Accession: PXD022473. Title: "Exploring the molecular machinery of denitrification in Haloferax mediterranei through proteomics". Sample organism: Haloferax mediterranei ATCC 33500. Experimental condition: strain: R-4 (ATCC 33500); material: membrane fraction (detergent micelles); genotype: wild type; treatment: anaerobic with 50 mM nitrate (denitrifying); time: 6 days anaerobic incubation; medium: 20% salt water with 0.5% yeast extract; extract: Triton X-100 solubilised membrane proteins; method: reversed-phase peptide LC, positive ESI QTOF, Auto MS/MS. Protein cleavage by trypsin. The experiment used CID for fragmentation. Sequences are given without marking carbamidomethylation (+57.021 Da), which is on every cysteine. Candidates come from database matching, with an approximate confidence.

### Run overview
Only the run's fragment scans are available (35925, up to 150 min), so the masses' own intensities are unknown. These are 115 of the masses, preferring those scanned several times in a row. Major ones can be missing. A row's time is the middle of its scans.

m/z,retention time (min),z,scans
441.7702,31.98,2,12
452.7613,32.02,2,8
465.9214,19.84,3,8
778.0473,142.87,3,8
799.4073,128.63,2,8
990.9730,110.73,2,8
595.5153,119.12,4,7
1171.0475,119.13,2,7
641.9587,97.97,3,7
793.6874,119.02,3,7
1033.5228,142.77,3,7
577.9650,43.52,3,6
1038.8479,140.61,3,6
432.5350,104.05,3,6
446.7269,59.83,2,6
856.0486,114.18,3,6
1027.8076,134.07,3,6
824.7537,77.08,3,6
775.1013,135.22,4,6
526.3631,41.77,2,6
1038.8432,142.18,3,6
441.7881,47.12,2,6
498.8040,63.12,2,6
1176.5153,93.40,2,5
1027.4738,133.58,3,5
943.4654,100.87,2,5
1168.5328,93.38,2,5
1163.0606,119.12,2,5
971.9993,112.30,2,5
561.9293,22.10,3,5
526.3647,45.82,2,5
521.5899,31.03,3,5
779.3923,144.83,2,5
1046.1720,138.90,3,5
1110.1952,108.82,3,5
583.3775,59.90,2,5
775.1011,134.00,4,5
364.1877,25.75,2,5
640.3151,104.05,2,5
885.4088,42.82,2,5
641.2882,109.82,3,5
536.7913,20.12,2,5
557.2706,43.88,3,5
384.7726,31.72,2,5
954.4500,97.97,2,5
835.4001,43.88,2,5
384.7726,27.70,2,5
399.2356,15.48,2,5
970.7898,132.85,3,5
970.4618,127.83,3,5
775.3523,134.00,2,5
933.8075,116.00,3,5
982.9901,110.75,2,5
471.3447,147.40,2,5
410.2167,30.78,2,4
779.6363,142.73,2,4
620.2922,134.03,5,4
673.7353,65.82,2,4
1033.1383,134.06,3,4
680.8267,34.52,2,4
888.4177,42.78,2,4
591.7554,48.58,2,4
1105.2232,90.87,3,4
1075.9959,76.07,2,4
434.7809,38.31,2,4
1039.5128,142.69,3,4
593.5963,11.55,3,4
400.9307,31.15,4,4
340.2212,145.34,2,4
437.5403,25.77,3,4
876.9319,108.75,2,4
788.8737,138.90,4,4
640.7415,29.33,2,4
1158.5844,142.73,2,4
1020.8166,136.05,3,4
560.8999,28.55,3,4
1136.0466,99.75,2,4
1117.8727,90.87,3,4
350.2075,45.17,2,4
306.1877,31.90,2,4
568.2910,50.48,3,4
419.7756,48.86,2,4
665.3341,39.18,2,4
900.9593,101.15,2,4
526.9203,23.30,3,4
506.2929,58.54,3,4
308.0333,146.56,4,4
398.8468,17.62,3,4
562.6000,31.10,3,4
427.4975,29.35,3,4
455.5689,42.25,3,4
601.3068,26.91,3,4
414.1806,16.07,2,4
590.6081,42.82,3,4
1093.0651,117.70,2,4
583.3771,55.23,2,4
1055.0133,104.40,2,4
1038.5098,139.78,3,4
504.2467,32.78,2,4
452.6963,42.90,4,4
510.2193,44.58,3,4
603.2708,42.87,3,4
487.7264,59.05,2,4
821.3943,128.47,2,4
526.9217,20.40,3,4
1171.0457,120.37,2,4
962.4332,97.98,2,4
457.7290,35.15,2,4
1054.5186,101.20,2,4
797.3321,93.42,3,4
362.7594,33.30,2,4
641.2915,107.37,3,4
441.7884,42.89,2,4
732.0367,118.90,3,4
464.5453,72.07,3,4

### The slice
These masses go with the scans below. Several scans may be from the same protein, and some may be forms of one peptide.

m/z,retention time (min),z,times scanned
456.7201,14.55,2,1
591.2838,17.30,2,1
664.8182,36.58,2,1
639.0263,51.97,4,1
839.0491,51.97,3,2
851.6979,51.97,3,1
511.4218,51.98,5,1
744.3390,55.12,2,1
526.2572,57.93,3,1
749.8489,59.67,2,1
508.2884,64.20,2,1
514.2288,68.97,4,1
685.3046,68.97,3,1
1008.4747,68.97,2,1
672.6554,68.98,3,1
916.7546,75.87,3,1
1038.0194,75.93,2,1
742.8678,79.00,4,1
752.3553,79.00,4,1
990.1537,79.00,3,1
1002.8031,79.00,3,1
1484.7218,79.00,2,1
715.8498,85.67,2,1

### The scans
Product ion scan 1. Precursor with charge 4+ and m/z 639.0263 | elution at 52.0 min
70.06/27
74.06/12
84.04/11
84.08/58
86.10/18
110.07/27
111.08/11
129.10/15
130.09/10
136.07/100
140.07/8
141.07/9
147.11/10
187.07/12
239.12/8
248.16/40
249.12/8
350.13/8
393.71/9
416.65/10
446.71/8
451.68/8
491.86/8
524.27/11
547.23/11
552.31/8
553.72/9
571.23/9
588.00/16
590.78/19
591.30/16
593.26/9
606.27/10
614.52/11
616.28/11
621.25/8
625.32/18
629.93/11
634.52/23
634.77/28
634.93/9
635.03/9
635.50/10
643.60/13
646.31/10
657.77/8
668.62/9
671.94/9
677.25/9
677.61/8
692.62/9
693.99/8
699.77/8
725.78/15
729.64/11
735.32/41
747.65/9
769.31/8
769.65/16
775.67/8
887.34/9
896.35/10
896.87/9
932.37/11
Assigned peaks:
* 147.11 = y1
* 248.16 = y2
* 524.27 = y4
* 625.32 = y5
* 725.78 = y12^2+
* 735.32 = y19^3+
* 187.07 = b2
* 350.13 = b3
* 616.28 = b12^2+
* 699.77 = b13^2+
* 896.35 = b16^2+
* 643.60 = b17^3+
* 769.31 = b20^3+
* 129.10 = y1-H2O
* 130.09 = y1-NH3
* 887.34 = b16-H2O^2+
* 634.52 = p-H2O^4+
* 634.77 = p-NH3^4+
* 70.06 = imm. P
* 84.04 = imm. E-H2O
* 84.08 = imm. K-NH3
* 86.10 = imm. L/I
* 110.07 = imm. H
* 136.07 = imm. Y
* 769.65 = b20^3+ iso1
Shortlist:
  DAYPDKGNLEAGETYEHTFETK with a calcium ion in place of two protons (+37.947 Da) (unlocalised) (tentative, 40%)
From: Copper-binding plastocyanin like protein (pcy, I3R9L7), if the peptide is right

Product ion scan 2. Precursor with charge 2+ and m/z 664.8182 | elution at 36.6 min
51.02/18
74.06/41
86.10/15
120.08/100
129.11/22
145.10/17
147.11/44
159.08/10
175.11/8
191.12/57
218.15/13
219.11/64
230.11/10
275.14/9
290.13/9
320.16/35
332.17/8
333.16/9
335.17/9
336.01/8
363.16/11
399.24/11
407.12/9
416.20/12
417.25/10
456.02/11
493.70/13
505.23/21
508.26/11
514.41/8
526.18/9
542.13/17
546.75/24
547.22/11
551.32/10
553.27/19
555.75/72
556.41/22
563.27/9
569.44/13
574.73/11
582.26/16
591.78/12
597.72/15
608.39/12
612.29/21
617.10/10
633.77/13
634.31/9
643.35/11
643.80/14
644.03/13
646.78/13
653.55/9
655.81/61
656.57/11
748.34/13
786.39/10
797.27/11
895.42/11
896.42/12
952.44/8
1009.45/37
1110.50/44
Assigned peaks:
* 147.11 = y1
* 218.15 = y2
* 417.25 = y4
* 748.34 = y7
* 895.42 = y8
* 952.44 = y9
* 1009.45 = y10
* 505.23 = y10^2+
* 1110.50 = y11
* 555.75 = y11^2+
* 219.11 = b2
* 320.16 = b3
* 546.75 = y11-H2O^2+
* 582.26 = y12-H2O^2+
* 416.20 = b5-H2O
* 563.27 = b6-H2O
* 191.12 = a2
* 655.81 = p-H2O^2+
* 159.08 = internal-TG
* 363.16 = internal-TGGF
* 74.06 = imm. T
* 120.08 = imm. F
* 896.42 = y8 iso1
Shortlist:
  FATGGFDSEQAAK (fairly confident, 90%)
From: Copper-binding plastocyanin like protein (pcy, I3R9L7)

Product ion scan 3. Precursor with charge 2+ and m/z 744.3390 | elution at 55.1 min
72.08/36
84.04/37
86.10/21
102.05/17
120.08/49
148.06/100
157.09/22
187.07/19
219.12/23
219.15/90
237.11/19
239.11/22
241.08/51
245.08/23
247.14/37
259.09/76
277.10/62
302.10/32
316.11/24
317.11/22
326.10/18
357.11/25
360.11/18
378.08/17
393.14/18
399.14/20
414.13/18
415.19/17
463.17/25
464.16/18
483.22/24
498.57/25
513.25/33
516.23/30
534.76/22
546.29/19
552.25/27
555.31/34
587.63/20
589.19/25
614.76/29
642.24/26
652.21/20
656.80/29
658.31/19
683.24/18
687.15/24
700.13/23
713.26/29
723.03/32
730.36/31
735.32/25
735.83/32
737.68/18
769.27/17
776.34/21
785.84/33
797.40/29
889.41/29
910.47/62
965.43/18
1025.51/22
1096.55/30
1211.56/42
Assigned peaks:
* 148.06 = y1
* 277.10 = y2
* 463.17 = y4
* 247.14 = b2
* 797.40 = b7
* 910.47 = b8
* 1025.51 = b9
* 513.25 = b9^2+
* 1096.55 = b10
* 1211.56 = b11
* 259.09 = y2-H2O
* 552.25 = b5-H2O
* 219.15 = a2
* 735.32 = p-H2O^2+
* 735.83 = p-NH3^2+
* 187.07 = internal-EG
* 245.08 = internal-DE
* 316.11 = internal-ADE
* 415.19 = internal-LDAD
* 72.08 = imm. V
* 84.04 = imm. E-H2O
* 86.10 = imm. L/I
* 120.08 = imm. F
Shortlist:
  VFEGHNILDADEE (confident, 99%)
From: phosphoserine phosphatase (serB, I3R8R1)

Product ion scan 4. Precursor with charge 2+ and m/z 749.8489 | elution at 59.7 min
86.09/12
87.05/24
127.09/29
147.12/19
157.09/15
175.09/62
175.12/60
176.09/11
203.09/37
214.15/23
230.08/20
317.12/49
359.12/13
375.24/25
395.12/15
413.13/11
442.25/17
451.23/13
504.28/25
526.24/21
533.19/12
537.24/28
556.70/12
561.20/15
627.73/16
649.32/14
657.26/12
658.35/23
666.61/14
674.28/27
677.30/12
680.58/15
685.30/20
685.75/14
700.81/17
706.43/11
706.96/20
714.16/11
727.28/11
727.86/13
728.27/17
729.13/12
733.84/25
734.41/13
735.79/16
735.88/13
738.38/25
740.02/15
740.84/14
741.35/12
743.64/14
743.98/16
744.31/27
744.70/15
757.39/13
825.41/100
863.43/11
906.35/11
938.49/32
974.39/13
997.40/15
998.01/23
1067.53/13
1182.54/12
Assigned peaks:
* 175.12 = y1
* 375.24 = y3
* 504.28 = y4
* 738.38 = y6
* 825.41 = y7
* 938.49 = y8
* 1067.53 = y9
* 1182.54 = y10
* 203.09 = b2
* 317.12 = b3
* 561.20 = b5
* 674.28 = b6
* 657.26 = b6-NH3
* 906.35 = b8-H2O
* 175.09 = a2
* 740.84 = p-H2O^2+
* 359.12 = internal-NDE
* 86.09 = imm. L/I
* 87.05 = imm. N
Shortlist:
  AMNDEISYAESLR (confident, 99%)
From: phosphoserine phosphatase (serB, I3R8R1)

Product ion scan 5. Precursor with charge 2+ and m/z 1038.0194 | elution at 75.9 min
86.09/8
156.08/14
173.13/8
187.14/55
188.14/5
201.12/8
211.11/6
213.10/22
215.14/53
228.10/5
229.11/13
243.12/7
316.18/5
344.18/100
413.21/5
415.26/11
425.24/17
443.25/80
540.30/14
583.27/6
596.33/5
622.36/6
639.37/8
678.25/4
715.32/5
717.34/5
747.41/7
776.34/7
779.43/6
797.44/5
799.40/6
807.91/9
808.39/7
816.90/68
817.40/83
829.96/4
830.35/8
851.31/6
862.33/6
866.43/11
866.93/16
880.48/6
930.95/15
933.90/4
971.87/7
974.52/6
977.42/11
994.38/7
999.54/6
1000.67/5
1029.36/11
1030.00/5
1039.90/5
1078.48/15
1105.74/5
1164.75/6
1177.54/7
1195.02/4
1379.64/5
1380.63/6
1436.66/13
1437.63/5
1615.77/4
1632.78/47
Assigned peaks:
* 156.08 = y1
* 213.10 = y2
* 413.21 = y4
* 830.35 = y8
* 977.42 = y9
* 1078.48 = y10
* 1177.54 = y11
* 1379.64 = y13
* 1436.66 = y14
* 1632.78 = y16
* 816.90 = y16^2+
* 866.43 = y17^2+
* 930.95 = y18^2+
* 215.14 = b2
* 344.18 = b3
* 443.25 = b4
* 540.30 = b5
* 639.37 = b6
* 797.44 = b8
* 1615.77 = y16-NH3
* 808.39 = y16-NH3^2+
* 425.24 = b4-H2O
* 779.43 = b8-H2O
* 880.48 = b9-H2O
* 187.14 = a2
* 316.18 = a3
* 415.26 = a4
* 173.13 = internal-TV-CO
* 201.12 = internal-TV
* 817.40 = y16^2+ iso1
* 866.93 = y17^2+ iso1
* 1380.63 = y13 iso1
Shortlist:
  TIEVPVGTTVTFDNTSSIGH (confident, 99%)
From: Copper-binding plastocyanin like protein (pcy, I3R9L7)

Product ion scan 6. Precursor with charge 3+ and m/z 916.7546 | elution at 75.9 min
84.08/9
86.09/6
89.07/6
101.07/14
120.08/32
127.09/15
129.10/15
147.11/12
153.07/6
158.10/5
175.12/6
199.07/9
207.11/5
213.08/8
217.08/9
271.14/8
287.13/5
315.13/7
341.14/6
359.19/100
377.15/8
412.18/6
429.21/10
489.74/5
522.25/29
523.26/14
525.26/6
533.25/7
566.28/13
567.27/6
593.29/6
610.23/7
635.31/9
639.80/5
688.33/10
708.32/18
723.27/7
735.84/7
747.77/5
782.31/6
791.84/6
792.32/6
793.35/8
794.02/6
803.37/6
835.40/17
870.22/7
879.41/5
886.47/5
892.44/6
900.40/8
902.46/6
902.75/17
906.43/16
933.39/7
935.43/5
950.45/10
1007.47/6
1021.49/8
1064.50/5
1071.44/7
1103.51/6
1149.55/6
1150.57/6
Assigned peaks:
* 147.11 = y1
* 359.19 = y3
* 522.25 = y4
* 593.29 = y5
* 708.32 = y6
* 879.41 = y7
* 950.45 = y8
* 1021.49 = y9
* 1149.55 = y10
* 639.80 = y11^2+
* 525.26 = b6
* 688.33 = b7
* 835.40 = b8
* 906.43 = b9
* 1007.47 = b10
* 1064.50 = b11
* 129.10 = y1-H2O
* 566.28 = y10-H2O^2+
* 1103.51 = b12-H2O
* 199.07 = internal-SE-H2O
* 217.08 = internal-SE
* 271.14 = internal-QAA
* 287.13 = internal-K[Carbamyl]D
* 341.14 = internal-PDGA
* 84.08 = imm. K-NH3
* 86.09 = imm. L/I
* 101.07 = imm. Q
* 120.08 = imm. F
Shortlist:
  IPDGAAYFATGGFDSEQAAK[Carbamyl]DAYPDK (fairly confident, 90%)
From: Copper-binding plastocyanin like protein (pcy, I3R9L7)

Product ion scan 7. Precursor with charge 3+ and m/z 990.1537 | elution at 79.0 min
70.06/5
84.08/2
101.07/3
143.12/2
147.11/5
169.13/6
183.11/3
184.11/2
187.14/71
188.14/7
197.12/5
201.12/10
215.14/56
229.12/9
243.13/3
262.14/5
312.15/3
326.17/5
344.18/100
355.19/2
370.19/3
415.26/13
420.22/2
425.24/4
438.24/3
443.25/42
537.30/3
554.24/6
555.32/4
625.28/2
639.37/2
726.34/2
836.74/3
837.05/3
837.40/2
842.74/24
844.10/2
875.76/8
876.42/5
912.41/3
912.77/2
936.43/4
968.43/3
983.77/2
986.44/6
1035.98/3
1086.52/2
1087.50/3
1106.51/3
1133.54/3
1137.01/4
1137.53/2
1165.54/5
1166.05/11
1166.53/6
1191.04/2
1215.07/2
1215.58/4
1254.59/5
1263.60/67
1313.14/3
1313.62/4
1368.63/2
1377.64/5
Relative to scan 5, this peptide measures about 893.42 Da heavier. Recurring here: scan 5's b2, b3, b4 and b6. Shifted by that mass, divided by the ion's charge: that scan's y2 to 1106.51 (y10 here), y16^2+ to 1263.60 (y24^2+ here), y17^2+ to 1313.14 (y25^2+ here), y18^2+ to 1377.64 (y26^2+ here).
Assigned peaks:
* 147.11 = y1
* 262.14 = y2
* 554.24 = y4
* 625.28 = y5
* 726.34 = y6
* 912.41 = y8
* 1106.51 = y10
* 986.44 = y18^2+
* 1035.98 = y19^2+
* 1086.52 = y20^2+
* 1137.01 = y21^2+
* 1165.54 = y22^2+
* 1215.07 = y23^2+
* 1263.60 = y24^2+
* 1313.14 = y25^2+
* 875.76 = y25^3+
* 1377.64 = y26^2+
* 215.14 = b2
* 344.18 = b3
* 443.25 = b4
* 639.37 = b6
* 1254.59 = y24-H2O^2+
* 1368.63 = y26-H2O^2+
* 197.12 = b2-H2O
* 326.17 = b3-H2O
* 425.24 = b4-H2O
* 187.14 = a2
* 415.26 = a4
* 229.12 = internal-EV
* 355.19 = internal-PVGT
* 70.06 = imm. P
* 1166.05 = y22^2+ iso1
* 1215.58 = y23^2+ iso1
Shortlist:
  TIEVPVGTTVTFDNTSSIGHSVTAYEDK (confident, 99%)
From: Copper-binding plastocyanin like protein (pcy, I3R9L7)

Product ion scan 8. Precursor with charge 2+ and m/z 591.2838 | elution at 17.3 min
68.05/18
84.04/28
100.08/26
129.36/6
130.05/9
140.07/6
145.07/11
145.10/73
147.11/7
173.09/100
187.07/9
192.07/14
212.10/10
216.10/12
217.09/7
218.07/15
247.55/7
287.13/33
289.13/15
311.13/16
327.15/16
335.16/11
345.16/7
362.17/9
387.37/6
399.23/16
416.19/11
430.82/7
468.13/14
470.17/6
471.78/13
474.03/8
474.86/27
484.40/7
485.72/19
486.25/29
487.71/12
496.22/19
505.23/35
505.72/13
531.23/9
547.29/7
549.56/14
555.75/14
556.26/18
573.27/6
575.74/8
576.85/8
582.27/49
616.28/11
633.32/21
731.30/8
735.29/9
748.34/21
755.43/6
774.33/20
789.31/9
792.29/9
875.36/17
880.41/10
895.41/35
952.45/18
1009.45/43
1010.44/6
Compared with scan 2, this peptide measures about 147.07 Da lighter. The peaks in common include scan 2's y7, y8, y10, y10^2+ and y11^2+. Shifted by that mass: scan 2's b3 to 173.09 (b2 here).
Assigned peaks:
* 633.32 = y6
* 748.34 = y7
* 895.41 = y8
* 1009.45 = y10
* 505.23 = y10^2+
* 555.75 = y11^2+
* 173.09 = b2
* 287.13 = b4
* 399.23 = y4-H2O
* 212.10 = b3-H2O
* 416.19 = b5-H2O
* 145.10 = a2
* 582.27 = p-H2O^2+
* 216.10 = internal-TGG
* 84.04 = imm. E-H2O
* 556.26 = y11^2+ iso1
Shortlist:
  ATGGFDSEQAAK (fairly confident, 90%)
From: Copper-binding plastocyanin like protein (pcy, I3R9L7)

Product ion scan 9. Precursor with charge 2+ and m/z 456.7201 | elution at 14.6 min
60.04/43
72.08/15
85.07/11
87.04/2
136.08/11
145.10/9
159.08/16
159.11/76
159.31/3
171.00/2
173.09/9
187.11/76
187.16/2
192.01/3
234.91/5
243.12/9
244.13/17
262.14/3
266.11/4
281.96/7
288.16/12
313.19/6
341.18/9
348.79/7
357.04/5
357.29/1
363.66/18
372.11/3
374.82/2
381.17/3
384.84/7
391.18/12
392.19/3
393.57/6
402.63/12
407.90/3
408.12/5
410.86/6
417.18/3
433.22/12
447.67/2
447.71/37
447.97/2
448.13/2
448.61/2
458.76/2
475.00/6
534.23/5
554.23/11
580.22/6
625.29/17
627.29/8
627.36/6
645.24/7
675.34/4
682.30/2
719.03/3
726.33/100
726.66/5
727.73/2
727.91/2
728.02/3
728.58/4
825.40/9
Compared with scan 7, the neutral mass is about 2056.01 Da lighter. The peaks in common include scan 7's y2, y4, y5 and y6.
Assigned peaks:
* 262.14 = y2
* 391.18 = y3
* 554.23 = y4
* 625.29 = y5
* 726.33 = y6
* 363.66 = y6^2+
* 825.40 = y7
* 187.11 = b2
* 288.16 = b3
* 341.18 = b4-H2O
* 60.04 = a1
* 159.11 = a2
* 447.71 = p-H2O^2+
* 145.10 = internal-TA-CO
* 173.09 = internal-TA
* 72.08 = imm. V
* 136.08 = imm. Y
Shortlist:
  SVTAYEDK (fairly confident, 85%)
From: Copper-binding plastocyanin like protein (pcy, I3R9L7)

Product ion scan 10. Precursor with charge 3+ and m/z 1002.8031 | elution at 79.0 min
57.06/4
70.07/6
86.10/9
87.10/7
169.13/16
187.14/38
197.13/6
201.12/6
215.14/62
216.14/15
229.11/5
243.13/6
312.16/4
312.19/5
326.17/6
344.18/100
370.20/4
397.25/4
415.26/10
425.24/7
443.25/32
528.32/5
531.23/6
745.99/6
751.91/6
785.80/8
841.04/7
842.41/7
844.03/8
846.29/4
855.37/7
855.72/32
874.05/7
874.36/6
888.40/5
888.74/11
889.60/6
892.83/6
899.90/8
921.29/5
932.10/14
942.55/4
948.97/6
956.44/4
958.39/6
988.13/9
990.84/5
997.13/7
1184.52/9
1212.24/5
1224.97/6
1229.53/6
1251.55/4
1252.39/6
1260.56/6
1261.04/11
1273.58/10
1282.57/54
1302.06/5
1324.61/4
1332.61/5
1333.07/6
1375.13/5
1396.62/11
Assigned peaks:
* 1184.52 = y22^2+
* 1282.57 = y24^2+
* 1396.62 = y26^2+
* 215.14 = b2
* 344.18 = b3
* 443.25 = b4
* 1273.58 = y24-H2O^2+
* 197.13 = b2-H2O
* 326.17 = b3-H2O
* 425.24 = b4-H2O
* 187.14 = a2
* 415.26 = a4
* 997.13 = p-NH3^3+
* 201.12 = internal-TV
* 243.13 = internal-IE
* 70.07 = imm. P
* 86.10 = imm. L/I
Shortlist:
  TIEVPVGTTVTFDNTSSIGHSVTAYEDK plus a calcium ion in place of two protons (+37.947 Da), site not determined (tentative, 40%)
From: Copper-binding plastocyanin like protein (pcy, I3R9L7), if the peptide is right

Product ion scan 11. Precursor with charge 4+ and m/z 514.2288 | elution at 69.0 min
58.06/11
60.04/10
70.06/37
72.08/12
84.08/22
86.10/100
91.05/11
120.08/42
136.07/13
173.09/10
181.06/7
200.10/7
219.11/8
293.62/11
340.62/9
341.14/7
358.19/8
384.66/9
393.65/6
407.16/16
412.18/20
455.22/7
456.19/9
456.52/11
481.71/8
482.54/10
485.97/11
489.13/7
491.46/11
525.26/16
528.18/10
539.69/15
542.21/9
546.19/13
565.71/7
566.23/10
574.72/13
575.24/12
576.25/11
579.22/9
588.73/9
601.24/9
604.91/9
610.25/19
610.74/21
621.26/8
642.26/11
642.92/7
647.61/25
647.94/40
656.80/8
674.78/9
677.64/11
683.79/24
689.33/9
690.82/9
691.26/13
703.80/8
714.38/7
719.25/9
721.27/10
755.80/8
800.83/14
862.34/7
Assigned peaks: none made
Shortlist: none found

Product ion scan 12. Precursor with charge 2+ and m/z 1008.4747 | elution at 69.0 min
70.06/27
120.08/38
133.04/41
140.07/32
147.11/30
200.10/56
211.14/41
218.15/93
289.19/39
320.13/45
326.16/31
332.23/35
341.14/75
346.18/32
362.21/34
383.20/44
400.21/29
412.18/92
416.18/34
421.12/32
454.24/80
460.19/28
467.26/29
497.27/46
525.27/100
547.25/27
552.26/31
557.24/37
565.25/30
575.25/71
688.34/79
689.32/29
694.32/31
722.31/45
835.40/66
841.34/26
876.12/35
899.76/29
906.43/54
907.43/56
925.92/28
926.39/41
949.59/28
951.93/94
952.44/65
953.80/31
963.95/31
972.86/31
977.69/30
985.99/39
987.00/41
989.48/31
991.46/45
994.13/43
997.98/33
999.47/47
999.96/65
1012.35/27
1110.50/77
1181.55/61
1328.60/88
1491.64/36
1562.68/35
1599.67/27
Relative to scan 2, the neutral mass is about 687.31 Da heavier. Recurring here: that scan's y1, y2, y9 and y11. Shifted by that mass: scan 2's b2 to 906.43 (b9 here).
Assigned peaks:
* 147.11 = y1
* 218.15 = y2
* 289.19 = y3
* 952.44 = y9
* 1110.50 = y11
* 1181.55 = y12
* 1328.60 = y13
* 951.93 = y19^2+
* 211.14 = b2
* 383.20 = b4
* 454.24 = b5
* 525.27 = b6
* 688.34 = b7
* 835.40 = b8
* 906.43 = b9
* 1599.67 = b16
* 991.46 = y10-H2O
* 547.25 = y11-NH3^2+
* 989.48 = b10-H2O
* 999.47 = p-H2O^2+
* 999.96 = p-NH3^2+
* 320.13 = internal-GFD
* 416.18 = internal-SEQA
* 575.25 = internal-PDGAAY
* 70.06 = imm. P
* 120.08 = imm. F
* 907.43 = b9 iso1
Shortlist:
  IPDGAAYFATGGFDSEQAAK (confident, 99%)
From: Copper-binding plastocyanin like protein (pcy, I3R9L7)

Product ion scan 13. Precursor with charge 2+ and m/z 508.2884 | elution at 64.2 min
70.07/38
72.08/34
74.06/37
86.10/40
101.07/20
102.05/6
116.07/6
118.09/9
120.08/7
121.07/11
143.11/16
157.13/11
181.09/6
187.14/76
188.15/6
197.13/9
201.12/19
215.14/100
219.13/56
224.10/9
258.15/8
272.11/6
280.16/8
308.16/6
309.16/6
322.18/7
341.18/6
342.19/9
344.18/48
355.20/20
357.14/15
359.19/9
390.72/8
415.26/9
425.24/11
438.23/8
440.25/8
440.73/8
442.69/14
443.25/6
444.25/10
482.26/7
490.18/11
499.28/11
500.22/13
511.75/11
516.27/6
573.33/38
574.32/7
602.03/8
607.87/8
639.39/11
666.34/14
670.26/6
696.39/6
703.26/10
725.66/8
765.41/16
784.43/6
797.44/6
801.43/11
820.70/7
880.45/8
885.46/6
Relative to scan 5, the neutral mass is about 1059.46 Da lighter. Shared peaks include that scan's b2, b3, b4 and b8. Moved by the same mass: scan 5's y16 to 573.33 (y6 here).
Assigned peaks:
* 118.09 = y1
* 219.13 = y2
* 573.33 = y6
* 801.43 = y8
* 215.14 = b2
* 344.18 = b3
* 443.25 = b4
* 696.39 = b7
* 797.44 = b8
* 201.12 = y2-H2O
* 359.19 = y4-H2O
* 197.13 = b2-H2O
* 425.24 = b4-H2O
* 74.06 = a1
* 187.14 = a2
* 415.26 = a4
* 499.28 = p-H2O^2+
* 258.15 = internal-VGT
* 355.20 = internal-PVGT
* 70.07 = imm. P
* 72.08 = imm. V
* 86.10 = imm. L/I
* 102.05 = imm. E
Shortlist:
  TIEVPVGTTV (confident, 98%)
From: Copper-binding plastocyanin like protein (pcy, I3R9L7)

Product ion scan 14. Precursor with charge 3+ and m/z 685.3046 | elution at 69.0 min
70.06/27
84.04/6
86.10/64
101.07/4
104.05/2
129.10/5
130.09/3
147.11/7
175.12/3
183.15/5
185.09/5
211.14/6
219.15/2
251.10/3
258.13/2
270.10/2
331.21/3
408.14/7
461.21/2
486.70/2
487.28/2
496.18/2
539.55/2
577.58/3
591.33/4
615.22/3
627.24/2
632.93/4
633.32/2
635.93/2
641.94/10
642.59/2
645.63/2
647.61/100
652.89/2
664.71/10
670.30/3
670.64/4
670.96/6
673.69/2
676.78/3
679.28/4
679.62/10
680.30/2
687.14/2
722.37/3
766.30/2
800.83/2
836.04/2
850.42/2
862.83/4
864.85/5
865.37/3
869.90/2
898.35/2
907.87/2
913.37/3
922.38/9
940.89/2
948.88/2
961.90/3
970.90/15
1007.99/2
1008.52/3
Assigned peaks:
* 147.11 = y1
* 633.32 = y6
* 800.83 = y15^2+
* 864.85 = y17^2+
* 922.38 = y18^2+
* 970.90 = y19^2+
* 647.61 = y19^3+
* 211.14 = b2
* 129.10 = y1-H2O
* 130.09 = y1-NH3
* 486.70 = y9-H2O^2+
* 913.37 = y18-H2O^2+
* 961.90 = y19-H2O^2+
* 183.15 = a2
* 679.62 = p-NH3^3+
* 270.10 = internal-PDG
* 70.06 = imm. P
* 84.04 = imm. E-H2O
* 86.10 = imm. L/I
* 101.07 = imm. Q
Shortlist:
  IPDGAAYFATGGFDSEQAAK and a potassium ion in place of a proton (+37.956 Da), position not fixed by the fragments (tentative, 40%)
From: Copper-binding plastocyanin like protein (pcy, I3R9L7), if the peptide is right

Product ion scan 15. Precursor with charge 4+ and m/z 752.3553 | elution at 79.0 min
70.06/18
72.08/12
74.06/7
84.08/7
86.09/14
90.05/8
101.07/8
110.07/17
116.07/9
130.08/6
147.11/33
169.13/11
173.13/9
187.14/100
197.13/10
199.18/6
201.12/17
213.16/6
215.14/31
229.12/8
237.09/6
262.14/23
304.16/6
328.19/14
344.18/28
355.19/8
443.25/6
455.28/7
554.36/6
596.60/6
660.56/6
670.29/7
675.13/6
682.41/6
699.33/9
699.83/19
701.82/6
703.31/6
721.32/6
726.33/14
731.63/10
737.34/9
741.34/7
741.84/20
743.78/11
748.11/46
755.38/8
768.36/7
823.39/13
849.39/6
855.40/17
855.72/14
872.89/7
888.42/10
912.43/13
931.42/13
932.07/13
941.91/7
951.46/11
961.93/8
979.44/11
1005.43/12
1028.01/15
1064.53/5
Assigned peaks:
* 147.11 = y1
* 74.06 = y1^2+
* 262.14 = y2
* 726.33 = y6
* 912.43 = y8
* 1005.43 = y18^2+
* 737.34 = y20^3+
* 855.40 = y24^3+
* 888.42 = y25^3+
* 931.42 = y26^3+
* 215.14 = b2
* 344.18 = b3
* 443.25 = b4
* 197.13 = b2-H2O
* 187.14 = a2
* 748.11 = p-NH3^4+
* 173.13 = internal-TV-CO
* 201.12 = internal-TV
* 229.12 = internal-EV
* 70.06 = imm. P
* 72.08 = imm. V
* 84.08 = imm. K-NH3
* 86.09 = imm. L/I
* 110.07 = imm. H
Shortlist:
  TIEVPVGTTVTFDNTSSIGHSVTAYEDK + a calcium ion in place of two protons (+37.947 Da) (site open) (tentative, 40%)
From: Copper-binding plastocyanin like protein (pcy, I3R9L7), if the peptide is right

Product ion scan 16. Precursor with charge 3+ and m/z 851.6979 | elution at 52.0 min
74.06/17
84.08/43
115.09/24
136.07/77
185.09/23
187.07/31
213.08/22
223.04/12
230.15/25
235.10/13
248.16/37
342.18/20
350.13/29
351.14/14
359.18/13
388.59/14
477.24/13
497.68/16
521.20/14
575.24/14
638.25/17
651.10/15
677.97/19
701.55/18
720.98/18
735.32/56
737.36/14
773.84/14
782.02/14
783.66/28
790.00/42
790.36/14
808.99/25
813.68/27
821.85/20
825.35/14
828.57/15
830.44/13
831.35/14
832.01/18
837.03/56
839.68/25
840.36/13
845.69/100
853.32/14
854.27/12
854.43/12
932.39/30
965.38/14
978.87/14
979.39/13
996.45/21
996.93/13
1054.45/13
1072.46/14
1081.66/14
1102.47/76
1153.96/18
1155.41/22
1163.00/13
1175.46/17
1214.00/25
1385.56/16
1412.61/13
Assigned peaks: none made
Shortlist: unidentified

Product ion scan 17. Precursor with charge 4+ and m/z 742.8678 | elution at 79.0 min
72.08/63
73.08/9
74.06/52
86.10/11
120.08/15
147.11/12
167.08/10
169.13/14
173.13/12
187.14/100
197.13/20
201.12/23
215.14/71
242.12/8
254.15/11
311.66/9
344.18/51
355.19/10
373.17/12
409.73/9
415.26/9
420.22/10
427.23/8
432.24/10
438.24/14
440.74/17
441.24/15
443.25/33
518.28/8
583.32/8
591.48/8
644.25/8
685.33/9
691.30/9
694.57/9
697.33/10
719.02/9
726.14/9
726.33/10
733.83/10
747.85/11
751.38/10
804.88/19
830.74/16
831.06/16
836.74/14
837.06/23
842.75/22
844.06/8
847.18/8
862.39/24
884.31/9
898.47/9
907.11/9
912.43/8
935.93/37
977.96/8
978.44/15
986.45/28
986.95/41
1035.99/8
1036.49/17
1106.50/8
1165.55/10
The same neutral mass as scan 7, in a different charge state and at about the same time. The peaks in common include that scan's b4, y1, y6, y8, y10, y18^2+, y19^2+ and y22^2+.
Assigned peaks:
* 147.11 = y1
* 726.33 = y6
* 912.43 = y8
* 1106.50 = y10
* 697.33 = y13^2+
* 747.85 = y14^2+
* 804.88 = y15^2+
* 862.39 = y16^2+
* 935.93 = y17^2+
* 986.45 = y18^2+
* 1035.99 = y19^2+
* 1165.55 = y22^2+
* 842.75 = y24^3+
* 215.14 = b2
* 344.18 = b3
* 443.25 = b4
* 373.17 = y3-H2O
* 977.96 = y18-NH3^2+
* 197.13 = b2-H2O
* 187.14 = a2
* 415.26 = a4
* 201.12 = internal-TV
* 254.15 = internal-PVG
* 355.19 = internal-PVGT
* 72.08 = imm. V
* 86.10 = imm. L/I
* 120.08 = imm. F
* 986.95 = y18^2+ iso1
* 1036.49 = y19^2+ iso1
Shortlist:
  TIEVPVGTTVTFDNTSSIGHSVTAYEDK (confident, 99%)
From: Copper-binding plastocyanin like protein (pcy, I3R9L7)

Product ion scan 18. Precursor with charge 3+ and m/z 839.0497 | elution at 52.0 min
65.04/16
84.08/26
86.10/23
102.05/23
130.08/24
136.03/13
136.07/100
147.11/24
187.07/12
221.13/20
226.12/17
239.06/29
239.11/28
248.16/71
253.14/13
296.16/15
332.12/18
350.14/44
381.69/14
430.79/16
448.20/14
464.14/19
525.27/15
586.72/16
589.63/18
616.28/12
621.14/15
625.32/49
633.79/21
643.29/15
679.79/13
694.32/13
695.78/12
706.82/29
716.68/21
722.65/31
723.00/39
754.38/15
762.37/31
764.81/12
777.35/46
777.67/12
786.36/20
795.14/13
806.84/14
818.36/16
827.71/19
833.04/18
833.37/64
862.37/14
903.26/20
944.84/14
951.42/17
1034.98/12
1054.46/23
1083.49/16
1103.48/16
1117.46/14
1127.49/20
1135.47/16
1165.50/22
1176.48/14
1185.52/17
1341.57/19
Assigned peaks:
* 248.16 = y2
* 625.32 = y5
* 762.37 = y6
* 381.69 = y6^2+
* 1054.46 = y8
* 706.82 = y12^2+
* 1034.98 = y18^2+
* 1083.49 = y19^2+
* 187.07 = b2
* 350.14 = b3
* 1103.48 = b10
* 616.28 = b12^2+
* 130.08 = y1-NH3
* 633.79 = y10-H2O^2+
* 332.12 = b3-H2O
* 1176.48 = b21-NH3^2+
* 833.04 = p-H2O^3+
* 833.37 = p-NH3^3+
* 86.10 = imm. L/I
* 102.05 = imm. E
* 136.07 = imm. Y
Shortlist:
  DAYPDKGNLEAGETYEHTFETK (fairly confident, 90%)
From: Copper-binding plastocyanin like protein (pcy, I3R9L7)

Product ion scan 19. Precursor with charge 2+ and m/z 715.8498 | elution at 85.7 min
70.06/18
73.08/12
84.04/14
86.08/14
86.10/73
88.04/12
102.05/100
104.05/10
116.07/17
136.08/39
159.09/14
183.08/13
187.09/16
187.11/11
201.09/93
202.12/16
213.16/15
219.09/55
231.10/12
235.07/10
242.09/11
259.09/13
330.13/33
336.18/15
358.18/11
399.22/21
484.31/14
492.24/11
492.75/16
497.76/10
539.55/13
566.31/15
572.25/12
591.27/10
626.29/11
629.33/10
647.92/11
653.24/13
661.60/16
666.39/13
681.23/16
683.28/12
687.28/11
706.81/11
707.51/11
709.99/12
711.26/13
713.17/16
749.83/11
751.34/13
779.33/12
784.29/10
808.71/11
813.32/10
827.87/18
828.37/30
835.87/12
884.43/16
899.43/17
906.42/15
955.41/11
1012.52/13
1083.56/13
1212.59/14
Assigned peaks:
* 219.09 = y2
* 399.22 = b4
* 899.43 = b8
* 1012.52 = b9
* 1083.56 = b10
* 1212.59 = b11
* 201.09 = y2-H2O
* 330.13 = y3-H2O
* 84.04 = imm. E-H2O
* 86.10 = imm. L/I
* 88.04 = imm. D
* 102.05 = imm. E
Shortlist:
  LLDGLEEELAEEA (leaning, 75%)
From: phosphoserine phosphatase (serB, I3R8R1), if the peptide is right

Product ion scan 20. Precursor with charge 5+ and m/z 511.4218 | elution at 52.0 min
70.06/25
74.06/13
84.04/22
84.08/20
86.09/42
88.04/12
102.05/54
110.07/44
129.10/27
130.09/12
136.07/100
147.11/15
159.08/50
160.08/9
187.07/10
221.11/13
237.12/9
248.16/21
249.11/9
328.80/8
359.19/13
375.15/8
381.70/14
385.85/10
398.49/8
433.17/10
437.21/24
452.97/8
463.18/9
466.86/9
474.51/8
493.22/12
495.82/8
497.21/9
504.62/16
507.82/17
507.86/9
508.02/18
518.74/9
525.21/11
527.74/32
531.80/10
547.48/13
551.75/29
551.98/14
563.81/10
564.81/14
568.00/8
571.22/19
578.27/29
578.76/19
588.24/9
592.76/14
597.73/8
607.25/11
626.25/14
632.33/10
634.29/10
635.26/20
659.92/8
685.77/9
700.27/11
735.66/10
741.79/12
Assigned peaks:
* 147.11 = y1
* 74.06 = y1^2+
* 248.16 = y2
* 381.70 = y6^2+
* 527.74 = y8^2+
* 578.27 = y9^2+
* 385.85 = y9^3+
* 187.07 = b2
* 571.22 = b10^2+
* 635.26 = b12^2+
* 129.10 = y1-H2O
* 130.09 = y1-NH3
* 359.19 = y3-H2O
* 437.21 = y7-H2O^2+
* 518.74 = y8-H2O^2+
* 634.29 = y10-NH3^2+
* 597.73 = b11-H2O^2+
* 626.25 = b12-H2O^2+
* 741.79 = b14-NH3^2+
* 88.04 = a1
* 159.08 = a2
* 507.82 = p-H2O^5+
* 508.02 = p-NH3^5+
* 70.06 = imm. P
* 84.04 = imm. E-H2O
* 84.08 = imm. K-NH3
* 86.09 = imm. L/I
* 102.05 = imm. E
* 110.07 = imm. H
* 136.07 = imm. Y
Shortlist:
  DAYPDKGNLEAGETYEHTFETK with a calcium ion in place of two protons (+37.947 Da); the site is not settled (tentative, 40%)
From: Copper-binding plastocyanin like protein (pcy, I3R9L7), if the peptide is right

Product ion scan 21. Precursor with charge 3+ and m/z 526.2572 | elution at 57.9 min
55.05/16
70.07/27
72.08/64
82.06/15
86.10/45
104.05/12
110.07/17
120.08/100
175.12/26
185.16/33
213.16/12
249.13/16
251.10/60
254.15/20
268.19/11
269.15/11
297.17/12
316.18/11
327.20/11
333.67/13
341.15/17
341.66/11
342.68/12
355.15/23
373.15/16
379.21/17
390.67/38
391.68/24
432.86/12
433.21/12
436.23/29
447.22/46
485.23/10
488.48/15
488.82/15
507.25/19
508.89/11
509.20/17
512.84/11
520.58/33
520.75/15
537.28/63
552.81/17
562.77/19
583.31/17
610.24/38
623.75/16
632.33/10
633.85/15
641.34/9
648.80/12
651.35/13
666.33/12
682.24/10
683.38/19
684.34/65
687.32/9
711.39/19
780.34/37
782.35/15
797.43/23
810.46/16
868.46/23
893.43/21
Assigned peaks:
* 175.12 = y1
* 379.21 = y3
* 436.23 = y4
* 537.28 = y5
* 684.34 = y6
* 342.68 = y6^2+
* 797.43 = y7
* 868.46 = y8
* 552.81 = y10^2+
* 610.24 = b5
* 355.15 = b6^2+
* 780.34 = b7
* 390.67 = b7^2+
* 893.43 = b8
* 447.22 = b8^2+
* 520.75 = b9^2+
* 666.33 = y6-H2O
* 333.67 = y6-H2O^2+
* 641.34 = y12-NH3^2+
* 251.10 = a2
* 520.58 = p-NH3^3+
* 72.08 = imm. V
* 86.10 = imm. L/I
* 110.07 = imm. H
* 120.08 = imm. F
Shortlist:
  DYGHHVAIFTGGFR (fairly confident, 90%)
From: phosphoserine phosphatase (serB, I3R8R1)

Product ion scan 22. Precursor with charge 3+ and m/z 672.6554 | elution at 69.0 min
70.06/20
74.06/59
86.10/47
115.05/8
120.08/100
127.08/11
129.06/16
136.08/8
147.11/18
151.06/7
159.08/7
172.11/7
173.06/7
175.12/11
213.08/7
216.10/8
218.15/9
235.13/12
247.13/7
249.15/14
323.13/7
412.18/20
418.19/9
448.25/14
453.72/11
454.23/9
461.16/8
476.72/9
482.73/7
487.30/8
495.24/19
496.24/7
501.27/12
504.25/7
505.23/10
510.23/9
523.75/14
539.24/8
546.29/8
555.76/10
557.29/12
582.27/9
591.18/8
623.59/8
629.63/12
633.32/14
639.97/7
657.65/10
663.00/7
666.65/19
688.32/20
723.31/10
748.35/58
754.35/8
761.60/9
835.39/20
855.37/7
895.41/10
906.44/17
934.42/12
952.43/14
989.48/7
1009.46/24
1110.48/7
The same neutral mass as scan 12, at another charge and at about the same time. Shared peaks include that scan's b5, b7, b8, b9, y1, y2 and y9.
Assigned peaks:
* 147.11 = y1
* 74.06 = y1^2+
* 218.15 = y2
* 546.29 = y5
* 633.32 = y6
* 748.35 = y7
* 895.41 = y8
* 952.43 = y9
* 476.72 = y9^2+
* 1009.46 = y10
* 505.23 = y10^2+
* 555.76 = y11^2+
* 454.23 = b5
* 688.32 = b7
* 835.39 = b8
* 906.44 = b9
* 934.42 = y9-H2O
* 496.24 = y10-H2O^2+
* 582.27 = y12-H2O^2+
* 989.48 = b10-H2O
* 666.65 = p-H2O^3+
* 115.05 = internal-GG
* 129.06 = internal-GA
* 159.08 = internal-TG
* 173.06 = internal-DG
* 412.18 = internal-PDGAA
* 70.06 = imm. P
* 86.10 = imm. L/I
* 120.08 = imm. F
* 136.08 = imm. Y
Shortlist:
  IPDGAAYFATGGFDSEQAAK (confident, 99%)
From: Copper-binding plastocyanin like protein (pcy, I3R9L7)

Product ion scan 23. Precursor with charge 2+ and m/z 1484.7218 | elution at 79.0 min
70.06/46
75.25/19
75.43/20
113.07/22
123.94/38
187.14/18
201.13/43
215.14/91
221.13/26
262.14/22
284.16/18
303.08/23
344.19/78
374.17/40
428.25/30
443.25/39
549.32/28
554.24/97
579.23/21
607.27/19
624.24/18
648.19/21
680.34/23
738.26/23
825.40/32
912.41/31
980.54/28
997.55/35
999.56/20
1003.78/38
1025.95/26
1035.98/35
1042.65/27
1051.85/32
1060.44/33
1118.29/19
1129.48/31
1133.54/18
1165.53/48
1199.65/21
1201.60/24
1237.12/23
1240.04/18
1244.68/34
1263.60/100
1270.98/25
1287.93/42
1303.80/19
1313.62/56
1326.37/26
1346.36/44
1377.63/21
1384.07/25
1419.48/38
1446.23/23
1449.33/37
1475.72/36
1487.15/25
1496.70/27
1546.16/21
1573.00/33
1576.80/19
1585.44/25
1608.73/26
The same neutral mass as scan 7, in a different charge state and at about the same time. The peaks in common include that scan's b3, b4, y2, y4, y8, y19^2+, y22^2+ and y24^2+.
Assigned peaks:
* 262.14 = y2
* 554.24 = y4
* 825.40 = y7
* 912.41 = y8
* 1608.73 = y15
* 1035.98 = y19^2+
* 1165.53 = y22^2+
* 1263.60 = y24^2+
* 215.14 = b2
* 344.19 = b3
* 443.25 = b4
* 997.55 = b10
* 607.27 = y5-H2O
* 1201.60 = y11-H2O
* 1475.72 = p-H2O^2+
* 70.06 = imm. P
Shortlist:
  TIEVPVGTTVTFDNTSSIGHSVTAYEDK (fairly confident, 90%)
From: Copper-binding plastocyanin like protein (pcy, I3R9L7)

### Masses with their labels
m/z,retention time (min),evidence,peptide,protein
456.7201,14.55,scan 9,SVTAYEDK,pcy
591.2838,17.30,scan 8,ATGGFDSEQAAK,pcy
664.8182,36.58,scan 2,FATGGFDSEQAAK,pcy
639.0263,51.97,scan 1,DAYPDKGNLEAGETYEHTFETK + a calcium ion in place of two protons (+37.947 Da) (site open) (only a guess),"pcy, if the peptide is right"
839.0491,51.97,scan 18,DAYPDKGNLEAGETYEHTFETK,pcy
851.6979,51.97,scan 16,unlabelled,-
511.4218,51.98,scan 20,"DAYPDKGNLEAGETYEHTFETK and a calcium ion in place of two protons (+37.947 Da), position not fixed by the fragments (only a guess)","pcy, if the peptide is right"
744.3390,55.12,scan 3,VFEGHNILDADEE,serB
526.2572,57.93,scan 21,DYGHHVAIFTGGFR,serB
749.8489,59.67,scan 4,AMNDEISYAESLR,serB
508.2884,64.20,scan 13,TIEVPVGTTV,pcy
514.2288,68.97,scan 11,unlabelled,-
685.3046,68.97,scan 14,IPDGAAYFATGGFDSEQAAK with a potassium ion in place of a proton (+37.956 Da); the site is not settled (only a guess),"pcy, if the peptide is right"
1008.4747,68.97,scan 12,IPDGAAYFATGGFDSEQAAK,pcy
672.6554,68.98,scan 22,IPDGAAYFATGGFDSEQAAK,pcy
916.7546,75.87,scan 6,IPDGAAYFATGGFDSEQAAK[Carbamyl]DAYPDK,pcy
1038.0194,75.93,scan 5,TIEVPVGTTVTFDNTSSIGH,pcy
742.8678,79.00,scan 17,TIEVPVGTTVTFDNTSSIGHSVTAYEDK,pcy
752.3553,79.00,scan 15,"TIEVPVGTTVTFDNTSSIGHSVTAYEDK plus a calcium ion in place of two protons (+37.947 Da), site not determined (only a guess)","pcy, if the peptide is right"
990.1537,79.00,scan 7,TIEVPVGTTVTFDNTSSIGHSVTAYEDK,pcy
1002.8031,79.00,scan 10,"TIEVPVGTTVTFDNTSSIGHSVTAYEDK plus a calcium ion in place of two protons (+37.947 Da), site not determined (only a guess)","pcy, if the peptide is right"
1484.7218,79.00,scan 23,TIEVPVGTTVTFDNTSSIGHSVTAYEDK,pcy
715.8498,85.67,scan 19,LLDGLEEELAEEA (uncertain),"serB, if the peptide is right"

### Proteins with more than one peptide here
- Scans 2, 5, 6, 7, 8, 9, 12, 13, 17, 18, 22 and 23: 9 peptides of Copper-binding plastocyanin like protein (pcy, I3R9L7). These scans cover residues 82-151 of its 173 residues. Scans 1, 10, 14, 15 and 20 may belong here too.
- Scans 3, 4 and 21: 3 peptides of phosphoserine phosphatase (serB, I3R8R1). These scans cover residues 38-50, 86-99 and 204-216 of its 216 residues. Scan 19 may belong here too.